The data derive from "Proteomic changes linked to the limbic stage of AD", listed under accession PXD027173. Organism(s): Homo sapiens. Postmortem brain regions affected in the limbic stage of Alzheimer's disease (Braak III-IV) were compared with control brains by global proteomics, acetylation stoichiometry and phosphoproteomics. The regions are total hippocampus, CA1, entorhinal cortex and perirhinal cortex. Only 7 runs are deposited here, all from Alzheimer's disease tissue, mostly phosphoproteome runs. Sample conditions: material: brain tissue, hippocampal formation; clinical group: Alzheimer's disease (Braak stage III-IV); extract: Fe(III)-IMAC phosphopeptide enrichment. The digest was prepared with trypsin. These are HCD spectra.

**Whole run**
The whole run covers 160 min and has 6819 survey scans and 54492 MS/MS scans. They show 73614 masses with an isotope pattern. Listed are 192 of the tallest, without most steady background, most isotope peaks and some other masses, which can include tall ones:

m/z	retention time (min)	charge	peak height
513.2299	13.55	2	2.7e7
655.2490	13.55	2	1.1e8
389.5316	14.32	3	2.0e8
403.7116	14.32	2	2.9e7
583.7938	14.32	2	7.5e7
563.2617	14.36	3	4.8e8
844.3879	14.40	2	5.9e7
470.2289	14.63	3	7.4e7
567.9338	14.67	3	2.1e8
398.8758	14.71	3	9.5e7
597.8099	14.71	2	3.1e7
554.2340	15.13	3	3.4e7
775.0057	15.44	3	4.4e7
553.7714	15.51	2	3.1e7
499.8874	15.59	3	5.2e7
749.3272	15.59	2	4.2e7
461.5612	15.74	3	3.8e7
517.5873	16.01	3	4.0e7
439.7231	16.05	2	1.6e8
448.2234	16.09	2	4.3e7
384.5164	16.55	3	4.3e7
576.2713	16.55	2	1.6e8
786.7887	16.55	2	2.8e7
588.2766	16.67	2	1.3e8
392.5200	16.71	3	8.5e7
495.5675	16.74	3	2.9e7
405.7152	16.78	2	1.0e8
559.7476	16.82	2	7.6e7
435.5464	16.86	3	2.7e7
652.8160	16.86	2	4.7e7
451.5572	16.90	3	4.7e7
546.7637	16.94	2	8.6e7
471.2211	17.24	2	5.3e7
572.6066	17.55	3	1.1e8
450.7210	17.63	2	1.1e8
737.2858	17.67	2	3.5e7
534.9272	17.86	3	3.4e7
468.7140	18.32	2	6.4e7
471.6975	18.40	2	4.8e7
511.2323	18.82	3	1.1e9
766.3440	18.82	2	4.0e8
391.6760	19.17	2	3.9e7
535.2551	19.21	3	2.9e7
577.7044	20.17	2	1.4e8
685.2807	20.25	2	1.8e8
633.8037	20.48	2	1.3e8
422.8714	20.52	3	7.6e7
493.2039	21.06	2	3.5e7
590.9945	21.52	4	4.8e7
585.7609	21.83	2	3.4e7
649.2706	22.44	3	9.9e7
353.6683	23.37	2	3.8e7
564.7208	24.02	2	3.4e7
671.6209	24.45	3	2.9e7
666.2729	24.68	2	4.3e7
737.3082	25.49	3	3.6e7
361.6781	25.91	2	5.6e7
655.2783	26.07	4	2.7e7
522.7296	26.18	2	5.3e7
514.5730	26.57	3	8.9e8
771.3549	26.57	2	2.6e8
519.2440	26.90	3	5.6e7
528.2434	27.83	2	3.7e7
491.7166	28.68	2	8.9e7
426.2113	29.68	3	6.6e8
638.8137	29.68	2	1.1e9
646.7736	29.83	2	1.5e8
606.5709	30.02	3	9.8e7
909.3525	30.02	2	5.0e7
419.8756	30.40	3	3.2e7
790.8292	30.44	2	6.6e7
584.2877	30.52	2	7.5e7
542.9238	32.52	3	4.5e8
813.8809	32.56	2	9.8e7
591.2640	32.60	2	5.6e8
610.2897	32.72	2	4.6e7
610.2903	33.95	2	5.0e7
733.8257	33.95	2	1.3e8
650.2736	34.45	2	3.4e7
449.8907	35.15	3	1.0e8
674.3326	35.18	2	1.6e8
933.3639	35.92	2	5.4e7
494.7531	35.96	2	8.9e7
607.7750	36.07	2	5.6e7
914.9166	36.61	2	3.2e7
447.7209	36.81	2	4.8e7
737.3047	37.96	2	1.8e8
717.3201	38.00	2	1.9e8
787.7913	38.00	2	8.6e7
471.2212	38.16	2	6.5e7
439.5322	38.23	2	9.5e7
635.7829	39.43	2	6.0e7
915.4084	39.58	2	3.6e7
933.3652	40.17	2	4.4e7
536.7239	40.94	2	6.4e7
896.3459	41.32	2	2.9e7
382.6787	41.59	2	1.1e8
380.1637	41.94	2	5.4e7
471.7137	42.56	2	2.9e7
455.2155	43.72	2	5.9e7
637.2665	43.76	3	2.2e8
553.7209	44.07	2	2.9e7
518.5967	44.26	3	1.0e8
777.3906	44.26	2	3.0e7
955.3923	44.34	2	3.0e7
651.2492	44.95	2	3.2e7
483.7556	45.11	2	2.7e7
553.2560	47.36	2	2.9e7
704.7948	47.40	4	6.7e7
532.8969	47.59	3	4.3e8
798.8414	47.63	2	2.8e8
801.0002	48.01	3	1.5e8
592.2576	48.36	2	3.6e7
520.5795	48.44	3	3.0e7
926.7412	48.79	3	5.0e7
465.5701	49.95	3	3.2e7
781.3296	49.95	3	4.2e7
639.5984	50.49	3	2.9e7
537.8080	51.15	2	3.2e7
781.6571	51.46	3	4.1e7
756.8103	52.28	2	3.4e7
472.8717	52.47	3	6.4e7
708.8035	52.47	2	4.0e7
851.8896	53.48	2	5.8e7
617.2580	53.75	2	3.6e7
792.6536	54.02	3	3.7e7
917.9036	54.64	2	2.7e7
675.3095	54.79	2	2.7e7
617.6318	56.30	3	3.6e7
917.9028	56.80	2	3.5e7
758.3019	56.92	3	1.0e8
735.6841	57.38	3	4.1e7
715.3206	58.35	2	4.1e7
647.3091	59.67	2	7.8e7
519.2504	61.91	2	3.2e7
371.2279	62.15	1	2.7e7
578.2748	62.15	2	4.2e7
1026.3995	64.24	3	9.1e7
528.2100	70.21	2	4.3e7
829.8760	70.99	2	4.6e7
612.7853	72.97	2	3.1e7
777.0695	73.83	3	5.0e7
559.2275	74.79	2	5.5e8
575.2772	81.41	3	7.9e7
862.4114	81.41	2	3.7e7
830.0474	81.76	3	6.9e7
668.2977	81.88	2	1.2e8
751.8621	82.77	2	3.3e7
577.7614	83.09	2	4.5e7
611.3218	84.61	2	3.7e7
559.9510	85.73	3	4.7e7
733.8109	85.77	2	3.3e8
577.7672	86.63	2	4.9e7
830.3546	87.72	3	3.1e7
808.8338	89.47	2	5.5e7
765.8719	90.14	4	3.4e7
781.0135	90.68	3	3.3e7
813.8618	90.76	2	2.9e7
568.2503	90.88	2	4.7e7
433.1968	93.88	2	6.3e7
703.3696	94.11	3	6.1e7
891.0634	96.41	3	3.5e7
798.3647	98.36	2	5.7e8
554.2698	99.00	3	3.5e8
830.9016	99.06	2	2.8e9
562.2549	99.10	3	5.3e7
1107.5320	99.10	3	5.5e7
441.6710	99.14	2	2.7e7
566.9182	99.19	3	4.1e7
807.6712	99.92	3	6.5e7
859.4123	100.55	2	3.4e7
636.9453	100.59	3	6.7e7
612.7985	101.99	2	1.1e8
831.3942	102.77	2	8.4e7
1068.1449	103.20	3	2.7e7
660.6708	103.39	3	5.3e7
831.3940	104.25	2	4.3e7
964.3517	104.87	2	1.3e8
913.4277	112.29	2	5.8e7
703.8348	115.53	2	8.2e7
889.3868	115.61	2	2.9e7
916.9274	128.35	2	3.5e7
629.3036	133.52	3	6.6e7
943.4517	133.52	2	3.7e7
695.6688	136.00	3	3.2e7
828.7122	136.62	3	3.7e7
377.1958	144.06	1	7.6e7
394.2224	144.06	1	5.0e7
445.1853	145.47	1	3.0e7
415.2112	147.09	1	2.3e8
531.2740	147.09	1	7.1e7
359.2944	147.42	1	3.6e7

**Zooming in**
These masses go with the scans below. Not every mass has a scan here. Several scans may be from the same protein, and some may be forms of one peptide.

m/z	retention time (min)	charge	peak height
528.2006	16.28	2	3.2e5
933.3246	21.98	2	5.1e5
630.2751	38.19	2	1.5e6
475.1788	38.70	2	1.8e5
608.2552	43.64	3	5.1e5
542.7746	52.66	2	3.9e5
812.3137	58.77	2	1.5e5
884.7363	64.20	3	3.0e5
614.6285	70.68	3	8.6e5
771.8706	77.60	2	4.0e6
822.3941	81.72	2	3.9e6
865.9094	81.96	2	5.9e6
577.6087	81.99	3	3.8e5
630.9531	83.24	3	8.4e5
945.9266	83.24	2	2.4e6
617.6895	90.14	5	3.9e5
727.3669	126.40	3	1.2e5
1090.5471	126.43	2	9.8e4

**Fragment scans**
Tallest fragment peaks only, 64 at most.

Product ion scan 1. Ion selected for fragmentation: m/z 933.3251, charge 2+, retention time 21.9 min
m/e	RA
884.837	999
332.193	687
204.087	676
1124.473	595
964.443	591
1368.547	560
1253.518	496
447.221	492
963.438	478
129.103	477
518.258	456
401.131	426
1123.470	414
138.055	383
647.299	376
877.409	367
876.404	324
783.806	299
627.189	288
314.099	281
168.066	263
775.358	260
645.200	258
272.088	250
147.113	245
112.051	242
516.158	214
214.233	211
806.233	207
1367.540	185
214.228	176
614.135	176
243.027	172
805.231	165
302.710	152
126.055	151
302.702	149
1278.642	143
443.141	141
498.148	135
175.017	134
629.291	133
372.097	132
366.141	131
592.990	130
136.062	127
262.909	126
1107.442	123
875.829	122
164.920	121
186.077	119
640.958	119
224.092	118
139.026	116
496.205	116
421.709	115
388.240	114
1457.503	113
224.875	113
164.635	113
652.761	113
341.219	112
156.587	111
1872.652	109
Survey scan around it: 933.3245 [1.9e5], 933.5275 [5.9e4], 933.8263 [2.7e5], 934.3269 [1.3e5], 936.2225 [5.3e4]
Proposed peptide: SDS(+79.97)EDEC(+57.02)STQEADGQK
Chance of being right: 0.60
Lower-ranked matches: S(+79.97)DSEDEC(+57.02)STQEADGQK (confidence 0.40)
The doubt is over which residue is modified.
Fragment assignments, assuming the first: y1-H2O at 129.10, y1 at 147.11, b3-H3PO4 at 272.09, y3 at 332.19, b4-H3PO4 at 401.13, y4 at 447.22, b5-H3PO4 at 516.16, y5 at 518.26, b5 at 614.14, y6-H2O at 629.29, b6-H3PO4 at 645.20, y6 at 647.30, y7 at 775.36, b7-H3PO4 at 805.23, y8 at 876.40, y9 at 963.44, y10 at 1123.47, y12 at 1367.54

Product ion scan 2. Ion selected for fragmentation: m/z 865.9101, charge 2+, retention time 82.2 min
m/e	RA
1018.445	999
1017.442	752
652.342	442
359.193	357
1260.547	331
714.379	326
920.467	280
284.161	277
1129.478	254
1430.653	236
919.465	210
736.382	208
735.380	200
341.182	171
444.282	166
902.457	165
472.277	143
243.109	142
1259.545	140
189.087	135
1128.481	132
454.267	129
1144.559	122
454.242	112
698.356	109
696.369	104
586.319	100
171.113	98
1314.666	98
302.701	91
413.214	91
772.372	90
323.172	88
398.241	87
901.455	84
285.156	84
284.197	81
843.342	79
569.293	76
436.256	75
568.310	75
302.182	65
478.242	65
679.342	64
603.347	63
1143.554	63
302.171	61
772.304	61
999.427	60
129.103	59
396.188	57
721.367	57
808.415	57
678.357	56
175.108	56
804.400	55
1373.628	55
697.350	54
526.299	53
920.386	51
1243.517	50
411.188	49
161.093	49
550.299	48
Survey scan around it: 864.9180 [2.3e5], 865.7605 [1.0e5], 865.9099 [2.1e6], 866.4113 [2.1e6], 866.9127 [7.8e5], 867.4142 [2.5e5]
Proposed peptide: STIGLNQPST(+79.97)PTHAAGV
Chance of being right: 0.95
Lower-ranked matches: STIGLNQPS(+79.97)TPTHAAGV (confidence 0.05)
The doubt is over which residue is modified.
Fragment assignments, assuming the first: a2 at 161.09, internal IG at 171.11, y2 at 175.11, b2 at 189.09, internal NQ at 243.11, b3-H2O at 284.16, internal IGL at 284.20, internal GLN at 285.16, b3 at 302.17, b4-H2O at 341.18, b4 at 359.19, internal IGLN at 398.24, internal GLNQ at 413.21, a5 at 444.28, y5 at 454.24, b5-H2O at 454.27, b5 at 472.28, internal PTHAA at 478.24, b6-H2O at 568.31, b6-NH3 at 569.29, b6 at 586.32, y7 at 652.34, b7-H2O at 696.37, b7-NH3 at 697.35, b7 at 714.38, y8-H3PO4 at 735.38, y10-H3PO4 at 919.47, y9 at 920.39, y10-H2O at 999.43, y10 at 1017.44, y11-NH3 at 1128.48, y12 at 1259.55, b12-NH3 at 1260.55

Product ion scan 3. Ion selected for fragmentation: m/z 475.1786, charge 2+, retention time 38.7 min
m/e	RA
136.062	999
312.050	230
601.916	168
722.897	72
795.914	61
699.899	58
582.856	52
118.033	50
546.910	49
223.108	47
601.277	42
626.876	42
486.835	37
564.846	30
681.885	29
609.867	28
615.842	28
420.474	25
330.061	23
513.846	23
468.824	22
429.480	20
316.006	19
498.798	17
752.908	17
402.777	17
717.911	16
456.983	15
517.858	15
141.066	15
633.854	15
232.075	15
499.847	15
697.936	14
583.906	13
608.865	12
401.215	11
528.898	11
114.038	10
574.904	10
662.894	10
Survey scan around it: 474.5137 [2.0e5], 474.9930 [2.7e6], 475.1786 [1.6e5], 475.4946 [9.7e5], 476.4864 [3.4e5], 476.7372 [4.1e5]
Proposed peptide: SYMS(+79.97)PER
Chance of being right: 0.65
Lower-ranked matches: S(+79.97)YMSPER (confidence 0.20)
The doubt is over which residue is modified.
Fragment assignments, assuming the first: a2 at 223.11, y3 at 401.22, y5-H3PO4 at 601.28

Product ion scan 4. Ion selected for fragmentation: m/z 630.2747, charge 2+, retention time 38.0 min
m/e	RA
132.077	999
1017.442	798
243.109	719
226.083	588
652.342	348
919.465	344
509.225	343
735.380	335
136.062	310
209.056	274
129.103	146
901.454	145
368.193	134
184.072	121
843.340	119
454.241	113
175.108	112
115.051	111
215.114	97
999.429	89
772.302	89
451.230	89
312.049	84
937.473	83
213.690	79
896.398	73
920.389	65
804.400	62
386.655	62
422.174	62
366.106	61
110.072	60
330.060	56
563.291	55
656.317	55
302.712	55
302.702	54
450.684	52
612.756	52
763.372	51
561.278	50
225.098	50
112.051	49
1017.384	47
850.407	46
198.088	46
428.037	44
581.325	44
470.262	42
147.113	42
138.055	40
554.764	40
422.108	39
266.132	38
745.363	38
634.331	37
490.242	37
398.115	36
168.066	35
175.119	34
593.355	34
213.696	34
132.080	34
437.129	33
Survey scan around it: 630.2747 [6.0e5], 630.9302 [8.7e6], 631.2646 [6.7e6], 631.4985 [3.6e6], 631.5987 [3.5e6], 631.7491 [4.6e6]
Relative to scan 2, this peptide measures about 471.27 Da lighter. The peaks in common include scan 2's y2, y5, y7, y9 and y10. Shifted by that mass: scan 2's b7 to 243.11 (b2 here).
Proposed peptide: NQPST(+79.97)PTHAAGV
Chance of being right: 0.85
Fragment assignments: imm H at 110.07, y2 at 175.11, a2 at 215.11, b2-H2O at 225.10, b2-NH3 at 226.08, b2 at 243.11, internal PST(+79.97) at 366.11, y8-H3PO4 2+ at 368.19, y5 at 454.24, y10 2+ at 509.23, y7-H2O at 634.33, y7 at 652.34, y8-H3PO4 at 735.38, y10-H3PO4 at 919.47, y9 at 920.39, y10-H2O at 999.43, y10 at 1017.44

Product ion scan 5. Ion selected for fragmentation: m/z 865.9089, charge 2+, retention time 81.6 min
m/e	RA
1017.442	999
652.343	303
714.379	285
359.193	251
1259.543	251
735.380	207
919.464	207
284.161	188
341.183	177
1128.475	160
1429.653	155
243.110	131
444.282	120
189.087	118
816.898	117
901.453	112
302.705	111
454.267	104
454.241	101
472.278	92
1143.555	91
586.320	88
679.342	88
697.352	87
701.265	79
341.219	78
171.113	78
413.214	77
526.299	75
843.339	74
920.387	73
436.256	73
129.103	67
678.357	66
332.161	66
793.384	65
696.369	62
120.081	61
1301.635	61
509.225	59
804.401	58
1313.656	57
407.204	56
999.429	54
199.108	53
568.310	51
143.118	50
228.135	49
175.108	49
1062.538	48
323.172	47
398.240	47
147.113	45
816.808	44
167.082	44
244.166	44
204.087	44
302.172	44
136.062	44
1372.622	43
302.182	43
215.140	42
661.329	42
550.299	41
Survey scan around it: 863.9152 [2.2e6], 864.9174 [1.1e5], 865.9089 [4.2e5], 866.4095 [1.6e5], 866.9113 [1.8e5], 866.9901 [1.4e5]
The same precursor as scan 2. The peaks in common include scan 2's b6, b7, y2, y5, y7, y9, y10 and y12.
Proposed peptide: STIGLNQPST(+79.97)PTHAAGV
Chance of being right: 0.95
Fragment assignments: internal IG-CO at 143.12, internal IG at 171.11, y2 at 175.11, b2 at 189.09, internal PT at 199.11, internal TI at 215.14, y3-H2O at 228.14, internal NQ at 243.11, b3-H2O at 284.16, b3 at 302.17, b4-H2O at 341.18, b4 at 359.19, internal IGLN at 398.24, internal PTHA at 407.20, internal GLNQ at 413.21, a5 at 444.28, y5 at 454.24, b5-H2O at 454.27, b5 at 472.28, y10 2+ at 509.23, b6-H2O at 568.31, b6 at 586.32, y7 at 652.34, b7-H2O at 696.37, b7-NH3 at 697.35, internal PST(+79.97)PTH at 701.27, b7 at 714.38, y8-H3PO4 at 735.38, y10-H3PO4 at 919.46, y9 at 920.39, y10-H2O at 999.43, y10 at 1017.44, y11-NH3 at 1128.48, y12 at 1259.54, y13 at 1372.62, y14 at 1429.65

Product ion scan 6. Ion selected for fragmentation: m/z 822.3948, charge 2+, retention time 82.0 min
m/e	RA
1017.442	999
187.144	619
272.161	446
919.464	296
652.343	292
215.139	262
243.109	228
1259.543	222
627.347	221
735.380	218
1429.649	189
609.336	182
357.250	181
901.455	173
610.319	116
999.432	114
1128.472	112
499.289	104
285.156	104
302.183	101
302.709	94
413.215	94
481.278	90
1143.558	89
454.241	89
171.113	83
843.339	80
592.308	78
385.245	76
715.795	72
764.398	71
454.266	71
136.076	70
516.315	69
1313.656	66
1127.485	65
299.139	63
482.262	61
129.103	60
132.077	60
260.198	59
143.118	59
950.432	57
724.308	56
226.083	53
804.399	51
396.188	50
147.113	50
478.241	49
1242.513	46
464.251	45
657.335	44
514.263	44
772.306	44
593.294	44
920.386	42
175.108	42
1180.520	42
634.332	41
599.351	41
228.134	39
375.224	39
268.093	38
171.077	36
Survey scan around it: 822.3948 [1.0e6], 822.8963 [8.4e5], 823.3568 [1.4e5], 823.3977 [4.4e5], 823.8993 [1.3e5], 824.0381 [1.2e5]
Relative to scan 5, the neutral mass is about 87.03 Da lighter. Shared peaks include scan 5's y2, y5, y7, y9, y10, y12 and y14. Moved by the same mass: that scan's b3 to 215.14 (b2 here), b4 to 272.16 (b3 here), b5 to 385.25 (b4 here), b6 to 499.29 (b5 here), b7 to 627.35 (b6 here).
Proposed peptide: TIGLNQPST(+79.97)PTHAAGV
Chance of being right: 0.95
Fragment assignments: internal IG-CO at 143.12, internal IG at 171.11, y2 at 175.11, a2 at 187.14, b2 at 215.14, y3-H2O at 228.13, internal NQ at 243.11, b3 at 272.16, internal GLN at 285.16, a4 at 357.25, b4 at 385.25, internal GLNQ at 413.22, y5 at 454.24, internal PTHAA at 478.24, b5-H2O at 481.28, b5-NH3 at 482.26, b5 at 499.29, a6 at 599.35, b6-H2O at 609.34, b6-NH3 at 610.32, b6 at 627.35, y7-H2O at 634.33, y7 at 652.34, y8-H3PO4 at 735.38, y10-H3PO4 at 919.46, y9 at 920.39, y10-H2O at 999.43, y10 at 1017.44, y11-H2O at 1127.49, y11-NH3 at 1128.47, y12-NH3 at 1242.51, y12 at 1259.54, y14 at 1429.65

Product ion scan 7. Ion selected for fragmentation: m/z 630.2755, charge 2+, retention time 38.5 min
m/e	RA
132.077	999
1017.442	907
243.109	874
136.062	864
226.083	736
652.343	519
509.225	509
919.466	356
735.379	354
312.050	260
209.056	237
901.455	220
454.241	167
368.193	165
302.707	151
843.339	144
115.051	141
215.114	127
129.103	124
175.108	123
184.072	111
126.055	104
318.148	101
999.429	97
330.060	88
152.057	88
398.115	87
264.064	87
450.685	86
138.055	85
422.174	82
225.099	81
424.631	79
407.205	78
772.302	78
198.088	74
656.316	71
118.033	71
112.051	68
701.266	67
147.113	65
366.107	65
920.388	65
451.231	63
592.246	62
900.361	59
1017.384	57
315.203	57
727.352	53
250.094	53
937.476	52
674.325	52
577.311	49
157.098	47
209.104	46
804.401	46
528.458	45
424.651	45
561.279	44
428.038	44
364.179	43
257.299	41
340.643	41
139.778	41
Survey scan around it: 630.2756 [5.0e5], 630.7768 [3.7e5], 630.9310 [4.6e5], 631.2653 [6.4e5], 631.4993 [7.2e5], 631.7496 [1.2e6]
Same precursor as scan 4. Recurring here: scan 4's b2, y2, y5, y7, y9, y10 and y10 2+.
Proposed peptide: NQPST(+79.97)PTHAAGV
Chance of being right: 0.80
Fragment assignments: y2-H2O at 157.10, y2 at 175.11, internal HA at 209.10, a2 at 215.11, b2-H2O at 225.10, b2-NH3 at 226.08, b2 at 243.11, internal PST(+79.97) at 366.11, y8-H3PO4 2+ at 368.19, internal PTHA at 407.21, y5 at 454.24, y10 2+ at 509.23, y7 at 652.34, internal PST(+79.97)PTH at 701.27, y8-H3PO4 at 735.38, y10-H3PO4 at 919.47, y9 at 920.39, y10-H2O at 999.43, y10 at 1017.44

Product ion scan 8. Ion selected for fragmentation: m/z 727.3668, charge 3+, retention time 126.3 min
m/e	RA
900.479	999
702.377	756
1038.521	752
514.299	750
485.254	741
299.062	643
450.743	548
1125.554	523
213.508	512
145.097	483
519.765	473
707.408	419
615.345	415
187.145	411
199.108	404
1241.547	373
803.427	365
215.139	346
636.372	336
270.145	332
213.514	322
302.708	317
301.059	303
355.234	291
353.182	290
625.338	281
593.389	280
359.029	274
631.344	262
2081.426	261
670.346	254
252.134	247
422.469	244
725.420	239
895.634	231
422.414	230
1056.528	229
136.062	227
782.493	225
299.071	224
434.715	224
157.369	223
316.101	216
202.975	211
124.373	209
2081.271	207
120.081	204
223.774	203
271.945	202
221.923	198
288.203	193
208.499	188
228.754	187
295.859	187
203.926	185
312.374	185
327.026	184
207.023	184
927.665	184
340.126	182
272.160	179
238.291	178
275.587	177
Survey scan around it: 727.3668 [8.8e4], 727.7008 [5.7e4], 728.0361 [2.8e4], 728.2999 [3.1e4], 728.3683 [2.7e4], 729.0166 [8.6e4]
Proposed peptide: TAPTALGITLSSS(+79.97)PTSTPELR
Chance of being right: 0.95
Fragment assignments: a2 at 145.10, b3-H2O at 252.13, b3 at 270.15, internal GIT at 272.16, y2 at 288.20, b4-H2O at 353.18, internal ALGI at 355.23, y8 2+ at 450.74, y9-H3PO4 2+ at 485.25, y4 at 514.30, y5 at 615.35, y6 at 702.38, b8-H2O at 707.41, b8 at 725.42, y7 at 803.43, y8 at 900.48, y10-H3PO4 at 1056.53, y11 at 1241.55

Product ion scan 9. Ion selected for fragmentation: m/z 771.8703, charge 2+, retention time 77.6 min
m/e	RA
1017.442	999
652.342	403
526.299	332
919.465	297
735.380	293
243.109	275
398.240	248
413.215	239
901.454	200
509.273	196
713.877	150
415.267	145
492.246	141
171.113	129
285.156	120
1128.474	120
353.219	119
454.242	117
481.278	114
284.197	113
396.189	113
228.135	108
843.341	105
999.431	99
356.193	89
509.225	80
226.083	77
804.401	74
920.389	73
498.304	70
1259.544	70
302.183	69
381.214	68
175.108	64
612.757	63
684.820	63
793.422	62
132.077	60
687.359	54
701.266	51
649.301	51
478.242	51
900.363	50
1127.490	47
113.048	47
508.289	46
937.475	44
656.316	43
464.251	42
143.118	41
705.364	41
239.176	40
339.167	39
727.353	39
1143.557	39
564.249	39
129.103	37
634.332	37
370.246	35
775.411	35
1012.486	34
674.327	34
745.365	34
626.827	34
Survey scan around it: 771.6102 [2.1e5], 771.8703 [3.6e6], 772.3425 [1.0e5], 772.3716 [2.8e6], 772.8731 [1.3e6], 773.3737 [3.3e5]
Relative to scan 6, the neutral mass is about 101.05 Da lighter. Shared peaks include scan 6's y2, y5, y7, y9, y10 and y12. Moved by the same mass: that scan's b3 to 171.11 (b2 here), b4 to 284.20 (b3 here), b5 to 398.24 (b4 here), b6 to 526.30 (b5 here).
Proposed peptide: IGLNQPST(+79.97)PTHAAGV
Chance of being right: 0.90
Lower-ranked matches: IGLNQPS(+79.97)TPTHAAGV (confidence 0.10)
The doubt is over which residue is modified.
Fragment assignments, assuming the first: a2 at 143.12, b2 at 171.11, y2 at 175.11, y3-H2O at 228.14, internal NQ at 243.11, b3 at 284.20, internal GLN at 285.16, internal LNQ at 356.19, a4 at 370.25, b4-NH3 at 381.21, b4 at 398.24, internal GLNQ at 413.22, y5 at 454.24, internal PTHAA at 478.24, a5 at 498.30, b5-H2O at 508.29, y10 2+ at 509.23, b5-NH3 at 509.27, b5 at 526.30, y11-H2O 2+ at 564.25, y7-H2O at 634.33, b12 2+ at 649.30, y7 at 652.34, b13 2+ at 684.82, internal PST(+79.97)PTH at 701.27, y8-H3PO4 at 735.38, b8-H3PO4 at 793.42, y10-H3PO4 at 919.47, y9 at 920.39, y10-H2O at 999.43, y10 at 1017.44, y11-H2O at 1127.49, y11-NH3 at 1128.47, y12 at 1259.54

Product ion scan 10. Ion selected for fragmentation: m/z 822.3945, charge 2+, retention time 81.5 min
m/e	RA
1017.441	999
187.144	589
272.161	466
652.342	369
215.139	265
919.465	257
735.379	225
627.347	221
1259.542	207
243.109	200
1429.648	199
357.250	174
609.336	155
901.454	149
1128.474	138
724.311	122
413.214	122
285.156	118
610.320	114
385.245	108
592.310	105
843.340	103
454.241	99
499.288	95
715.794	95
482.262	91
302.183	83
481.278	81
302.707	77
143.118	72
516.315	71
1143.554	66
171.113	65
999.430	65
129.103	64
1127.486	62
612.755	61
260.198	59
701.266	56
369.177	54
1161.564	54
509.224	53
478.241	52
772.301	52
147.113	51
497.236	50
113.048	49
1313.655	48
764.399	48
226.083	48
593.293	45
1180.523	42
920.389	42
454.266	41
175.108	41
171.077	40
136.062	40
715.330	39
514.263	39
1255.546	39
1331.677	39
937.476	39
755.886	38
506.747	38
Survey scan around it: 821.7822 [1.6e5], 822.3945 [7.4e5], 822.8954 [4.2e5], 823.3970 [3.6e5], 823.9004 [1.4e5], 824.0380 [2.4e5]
The same precursor as scan 6. Shared peaks include scan 6's b6, y2, y5, y7, y9, y10, y12 and y14.
Proposed peptide: TIGLNQPST(+79.97)PTHAAGV
Chance of being right: 0.95
Fragment assignments: internal IG-CO at 143.12, internal IG at 171.11, y2 at 175.11, a2 at 187.14, b2 at 215.14, internal NQ at 243.11, b3 at 272.16, internal GLN at 285.16, a4 at 357.25, b4 at 385.25, internal GLNQ at 413.21, y5 at 454.24, internal PTHAA at 478.24, b5-H2O at 481.28, b5-NH3 at 482.26, b5 at 499.29, y10 2+ at 509.22, b6-H2O at 609.34, b6-NH3 at 610.32, b6 at 627.35, y7 at 652.34, internal PST(+79.97)PTH at 701.27, y14 2+ at 715.33, y8-H3PO4 at 735.38, y10-H3PO4 at 919.47, y9 at 920.39, y10-H2O at 999.43, y10 at 1017.44, y11-H2O at 1127.49, y11-NH3 at 1128.47, y12-H3PO4 at 1161.56, y12 at 1259.54, y14-H3PO4 at 1331.68, y14 at 1429.65

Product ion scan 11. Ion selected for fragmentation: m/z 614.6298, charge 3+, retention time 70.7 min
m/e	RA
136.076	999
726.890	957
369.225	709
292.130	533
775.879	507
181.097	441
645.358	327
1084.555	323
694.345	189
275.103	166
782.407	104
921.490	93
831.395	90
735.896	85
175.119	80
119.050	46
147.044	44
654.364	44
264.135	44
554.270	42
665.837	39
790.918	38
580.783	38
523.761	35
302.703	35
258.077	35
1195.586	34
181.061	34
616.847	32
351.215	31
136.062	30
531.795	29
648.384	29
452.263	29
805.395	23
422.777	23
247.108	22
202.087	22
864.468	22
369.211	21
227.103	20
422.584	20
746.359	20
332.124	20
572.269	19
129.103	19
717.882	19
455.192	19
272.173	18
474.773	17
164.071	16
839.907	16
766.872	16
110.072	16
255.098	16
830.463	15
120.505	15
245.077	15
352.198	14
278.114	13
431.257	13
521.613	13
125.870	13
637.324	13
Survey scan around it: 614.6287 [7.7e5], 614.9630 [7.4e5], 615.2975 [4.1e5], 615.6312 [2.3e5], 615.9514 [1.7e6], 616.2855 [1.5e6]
Proposed peptide: YQYGGLNSGRPVT(+79.97)PPR
Chance of being right: 0.99
Fragment assignments: imm Y at 136.08, y1 at 175.12, a2 at 264.14, y2 at 272.17, b2-NH3 at 275.10, internal YGG at 278.11, b2 at 292.13, y3-H2O at 351.22, y3-NH3 at 352.20, y3 at 369.23, y8-H3PO4 2+ at 431.26, y4-H3PO4 at 452.26, b3 at 455.19, y9-H3PO4 2+ at 474.77, y9 2+ at 523.76, y10-H3PO4 2+ at 531.80, y10-NH3 2+ at 572.27, y10 2+ at 580.78, y12-H3PO4 2+ at 616.85, y11 2+ at 637.32, y13-H3PO4 2+ at 645.36, y6-H3PO4 at 648.38, y12 2+ at 665.84, y13 2+ at 694.35, y14-H3PO4 2+ at 726.89, y6 at 746.36, y14-H2O 2+ at 766.87, y14 2+ at 775.88, y15-H3PO4 2+ at 790.92, y15-NH3 2+ at 831.40, y15 2+ at 839.91

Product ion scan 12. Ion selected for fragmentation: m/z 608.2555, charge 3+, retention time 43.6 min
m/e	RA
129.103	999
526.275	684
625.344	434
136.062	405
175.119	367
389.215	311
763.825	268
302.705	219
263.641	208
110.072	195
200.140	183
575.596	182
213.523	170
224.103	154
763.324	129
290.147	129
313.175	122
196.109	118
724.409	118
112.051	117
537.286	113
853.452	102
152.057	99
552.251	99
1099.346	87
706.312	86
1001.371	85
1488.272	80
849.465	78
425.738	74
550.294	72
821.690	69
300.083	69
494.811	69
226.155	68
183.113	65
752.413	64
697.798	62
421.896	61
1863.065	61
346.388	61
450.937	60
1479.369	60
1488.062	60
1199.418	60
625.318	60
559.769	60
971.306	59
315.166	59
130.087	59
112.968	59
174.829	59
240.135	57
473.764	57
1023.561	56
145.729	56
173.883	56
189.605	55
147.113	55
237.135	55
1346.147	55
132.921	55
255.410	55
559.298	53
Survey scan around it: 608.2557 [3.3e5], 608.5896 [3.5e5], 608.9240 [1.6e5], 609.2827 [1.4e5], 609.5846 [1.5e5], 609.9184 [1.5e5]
Proposed peptide: AKDS(+79.97)DDEEEVVHVDR
Chance of being right: 0.99
Fragment assignments: imm H at 110.07, y1 at 175.12, b2-NH3 at 183.11, b2 at 200.14, internal VH at 237.14, y4 2+ at 263.64, y2 at 290.15, y5 2+ at 313.18, b3 at 315.17, y3 at 389.22, y4 at 526.28, p-H3PO4 3+ at 575.60, y5 at 625.34, y6 at 724.41, y13-H3PO4 2+ at 763.32, y7 at 853.45, b9-H3PO4 at 1001.37, b9 at 1099.35

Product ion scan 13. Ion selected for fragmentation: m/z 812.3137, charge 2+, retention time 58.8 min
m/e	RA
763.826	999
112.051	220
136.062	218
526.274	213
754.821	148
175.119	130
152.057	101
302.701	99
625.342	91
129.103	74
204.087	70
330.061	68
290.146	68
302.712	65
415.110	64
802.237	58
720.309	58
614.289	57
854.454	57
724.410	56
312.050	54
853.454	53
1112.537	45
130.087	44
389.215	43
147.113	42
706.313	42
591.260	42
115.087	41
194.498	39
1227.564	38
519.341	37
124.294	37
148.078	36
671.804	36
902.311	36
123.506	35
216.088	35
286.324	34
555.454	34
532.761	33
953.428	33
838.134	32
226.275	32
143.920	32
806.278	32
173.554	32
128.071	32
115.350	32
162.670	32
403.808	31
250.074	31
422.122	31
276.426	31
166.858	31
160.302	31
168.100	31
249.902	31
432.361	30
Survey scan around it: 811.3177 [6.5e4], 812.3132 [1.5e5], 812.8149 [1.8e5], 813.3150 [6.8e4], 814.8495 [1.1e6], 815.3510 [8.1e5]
Relative to scan 12, this peptide measures about 199.13 Da lighter. Recurring here: that scan's y1, y2, y3, y4, y5, y6 and y7.
Proposed peptide: DS(+79.97)DDEEEVVHVDR
Chance of being right: 0.99
Fragment assignments: y1 at 175.12, y2 at 290.15, y3 at 389.22, b4-H3PO4 at 415.11, y4 at 526.27, y5 at 625.34, y6 at 724.41, b7-H3PO4 at 802.24, y7 at 853.45, y7 13C at 854.45

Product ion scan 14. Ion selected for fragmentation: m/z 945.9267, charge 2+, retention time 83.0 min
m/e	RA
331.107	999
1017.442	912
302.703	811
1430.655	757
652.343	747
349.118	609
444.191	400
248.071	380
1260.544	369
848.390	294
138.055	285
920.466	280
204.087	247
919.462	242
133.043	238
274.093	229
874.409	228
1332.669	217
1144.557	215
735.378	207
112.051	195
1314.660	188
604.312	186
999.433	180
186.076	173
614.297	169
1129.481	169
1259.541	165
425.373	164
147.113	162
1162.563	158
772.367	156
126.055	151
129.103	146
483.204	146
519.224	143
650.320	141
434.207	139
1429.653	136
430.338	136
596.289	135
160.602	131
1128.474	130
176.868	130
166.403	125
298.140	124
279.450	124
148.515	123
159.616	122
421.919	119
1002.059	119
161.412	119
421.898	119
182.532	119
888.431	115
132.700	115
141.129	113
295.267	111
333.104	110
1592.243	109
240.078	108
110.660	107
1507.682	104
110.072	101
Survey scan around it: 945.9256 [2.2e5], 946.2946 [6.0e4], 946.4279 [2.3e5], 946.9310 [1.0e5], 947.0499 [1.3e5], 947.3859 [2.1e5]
Against scan 2, the neutral mass is about 160.03 Da heavier. Shared peaks include that scan's y7, y10 and y12. Shifted by that mass: scan 2's b2 to 349.12 (b3 here), b4 to 519.22 (b5 here), b7 to 874.41 (b8 here).
Proposed peptide: C(+57.02)STIGLNQPST(+79.97)PTHAAGV
Chance of being right: 0.85
Fragment assignments: imm H at 110.07, a1 at 133.04, b2 at 248.07, b3-H2O at 331.11, b3 at 349.12, b4-H2O at 444.19, b5 at 519.22, b6-H2O at 614.30, y7 at 652.34, y8-H3PO4 at 735.38, b8 at 874.41, y10-H3PO4 at 919.46, y10-H3PO4 13C at 920.47, y10-H2O at 999.43, y10 at 1017.44, y11-NH3 at 1128.47, y11-NH3 13C at 1129.48, y12 at 1259.54, y14 at 1429.65

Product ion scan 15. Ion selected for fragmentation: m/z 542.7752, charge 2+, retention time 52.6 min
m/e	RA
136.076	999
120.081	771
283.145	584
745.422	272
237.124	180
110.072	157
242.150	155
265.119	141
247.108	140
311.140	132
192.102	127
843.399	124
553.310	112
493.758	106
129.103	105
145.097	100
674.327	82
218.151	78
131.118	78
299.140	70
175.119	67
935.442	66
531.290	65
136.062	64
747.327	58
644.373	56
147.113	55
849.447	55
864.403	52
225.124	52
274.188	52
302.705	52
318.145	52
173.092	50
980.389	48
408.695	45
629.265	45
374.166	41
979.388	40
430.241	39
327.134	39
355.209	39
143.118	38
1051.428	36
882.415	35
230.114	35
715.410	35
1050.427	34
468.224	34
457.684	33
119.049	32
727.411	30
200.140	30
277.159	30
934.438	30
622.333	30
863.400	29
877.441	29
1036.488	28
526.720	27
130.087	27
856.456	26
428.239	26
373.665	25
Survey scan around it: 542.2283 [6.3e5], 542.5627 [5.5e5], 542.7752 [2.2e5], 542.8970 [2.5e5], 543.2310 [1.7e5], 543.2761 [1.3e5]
Proposed peptide: IQTLTS(+79.97)SVR
Chance of being right: 0.55
Lower-ranked matches: IQTLT(+79.97)SSVR (confidence 0.35)
The doubt is over which residue is modified.
Fragment assignments, assuming the first: y1 at 175.12, b2-NH3 at 225.12, b2 at 242.15, y2 at 274.19, y4-H3PO4 at 430.24, y5-H3PO4 at 531.29, y5 at 629.27, y6-H3PO4 at 644.37, y7-H3PO4 at 745.42, y7 at 843.40

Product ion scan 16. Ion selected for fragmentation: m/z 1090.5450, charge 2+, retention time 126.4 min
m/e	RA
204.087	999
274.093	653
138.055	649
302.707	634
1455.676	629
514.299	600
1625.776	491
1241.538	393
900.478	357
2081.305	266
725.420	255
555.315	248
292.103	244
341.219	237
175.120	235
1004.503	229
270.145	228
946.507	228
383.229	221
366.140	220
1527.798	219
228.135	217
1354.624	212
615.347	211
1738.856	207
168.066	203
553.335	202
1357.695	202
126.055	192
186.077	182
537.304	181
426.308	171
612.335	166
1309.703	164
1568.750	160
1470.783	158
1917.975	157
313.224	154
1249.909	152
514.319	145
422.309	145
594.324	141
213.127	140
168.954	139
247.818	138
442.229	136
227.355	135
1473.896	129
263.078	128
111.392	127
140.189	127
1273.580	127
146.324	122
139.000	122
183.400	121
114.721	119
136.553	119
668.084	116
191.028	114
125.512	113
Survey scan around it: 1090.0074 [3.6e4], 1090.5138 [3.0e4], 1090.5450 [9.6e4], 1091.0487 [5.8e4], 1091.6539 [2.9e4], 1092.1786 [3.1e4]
Same neutral mass as scan 8, at another charge and at about the same time. Recurring here: scan 8's b3, b8, y4, y5, y8 and y11.
Proposed peptide: TAPTALGITLSSS(+79.97)PTSTPELR
Chance of being right: 0.80
Lower-ranked matches: TAPTALGITLSS(+79.97)SPTSTPELR (confidence 0.15); TAPTALGITLS(+79.97)SSPTSTPELR (confidence 0.05)
The doubt is over which residue is modified.
Fragment assignments, assuming the first: y1 at 175.12, b3 at 270.15, internal PTAL at 383.23, b5 at 442.23, y4 at 514.30, b6-H2O at 537.30, internal PTALGI at 553.34, b6 at 555.32, b7-H2O at 594.32, b7 at 612.34, y5 at 615.35, b8 at 725.42, y8 at 900.48, y19 2+ at 1004.50, y11 at 1241.54, y12 at 1354.62, y13-H3PO4 at 1357.70, y13 at 1455.68, y14-H3PO4 at 1470.78, y15-H3PO4 at 1527.80, y14 at 1568.75, y15 at 1625.78, y16 at 1738.86

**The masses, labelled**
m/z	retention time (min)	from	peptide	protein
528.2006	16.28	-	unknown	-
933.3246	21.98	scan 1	SDS(+79.97)EDEC(+57.02)STQEADGQK (site uncertain)	PI4KA (or a close relative)
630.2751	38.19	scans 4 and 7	NQPST(+79.97)PTHAAGV	MAP2K1
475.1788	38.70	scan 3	SYMS(+79.97)PER (site uncertain)	MAP2K1
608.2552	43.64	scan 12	AKDS(+79.97)DDEEEVVHVDR	STX1B
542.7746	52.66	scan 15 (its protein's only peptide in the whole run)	IQTLTS(+79.97)SVR (site uncertain)	POR (rests on one peptide)
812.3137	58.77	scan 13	DS(+79.97)DDEEEVVHVDR	STX1B
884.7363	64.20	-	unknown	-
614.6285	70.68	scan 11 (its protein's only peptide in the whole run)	YQYGGLNSGRPVT(+79.97)PPR	PPP1CB (rests on one peptide)
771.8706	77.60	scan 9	IGLNQPST(+79.97)PTHAAGV (site uncertain)	MAP2K1
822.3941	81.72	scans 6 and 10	TIGLNQPST(+79.97)PTHAAGV	MAP2K1
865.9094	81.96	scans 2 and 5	STIGLNQPST(+79.97)PTHAAGV	MAP2K1
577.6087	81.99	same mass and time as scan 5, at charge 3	STIGLNQPST(+79.97)PTHAAGV	MAP2K1
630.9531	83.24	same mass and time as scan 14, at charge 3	C(+57.02)STIGLNQPST(+79.97)PTHAAGV	MAP2K1
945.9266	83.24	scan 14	C(+57.02)STIGLNQPST(+79.97)PTHAAGV	MAP2K1
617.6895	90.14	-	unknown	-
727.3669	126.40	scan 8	TAPTALGITLSSS(+79.97)PTSTPELR	MPDZ
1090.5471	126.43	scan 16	TAPTALGITLSSS(+79.97)PTSTPELR (site uncertain)	MPDZ

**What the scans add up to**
- Scans 2, 3, 4, 5, 6, 9, 10 and 14: 6 peptides of Dual specificity mitogen-activated protein kinase kinase 1 (MAP2K1, Q02750). These scans cover residues 228-234 and 376-393 of its 393 residues. Scan 7 may belong here too.
- Scans 12 and 13: 2 peptides of Syntaxin-1B (STX1B, P61266). These scans cover residues 11-25 of its 288 residues.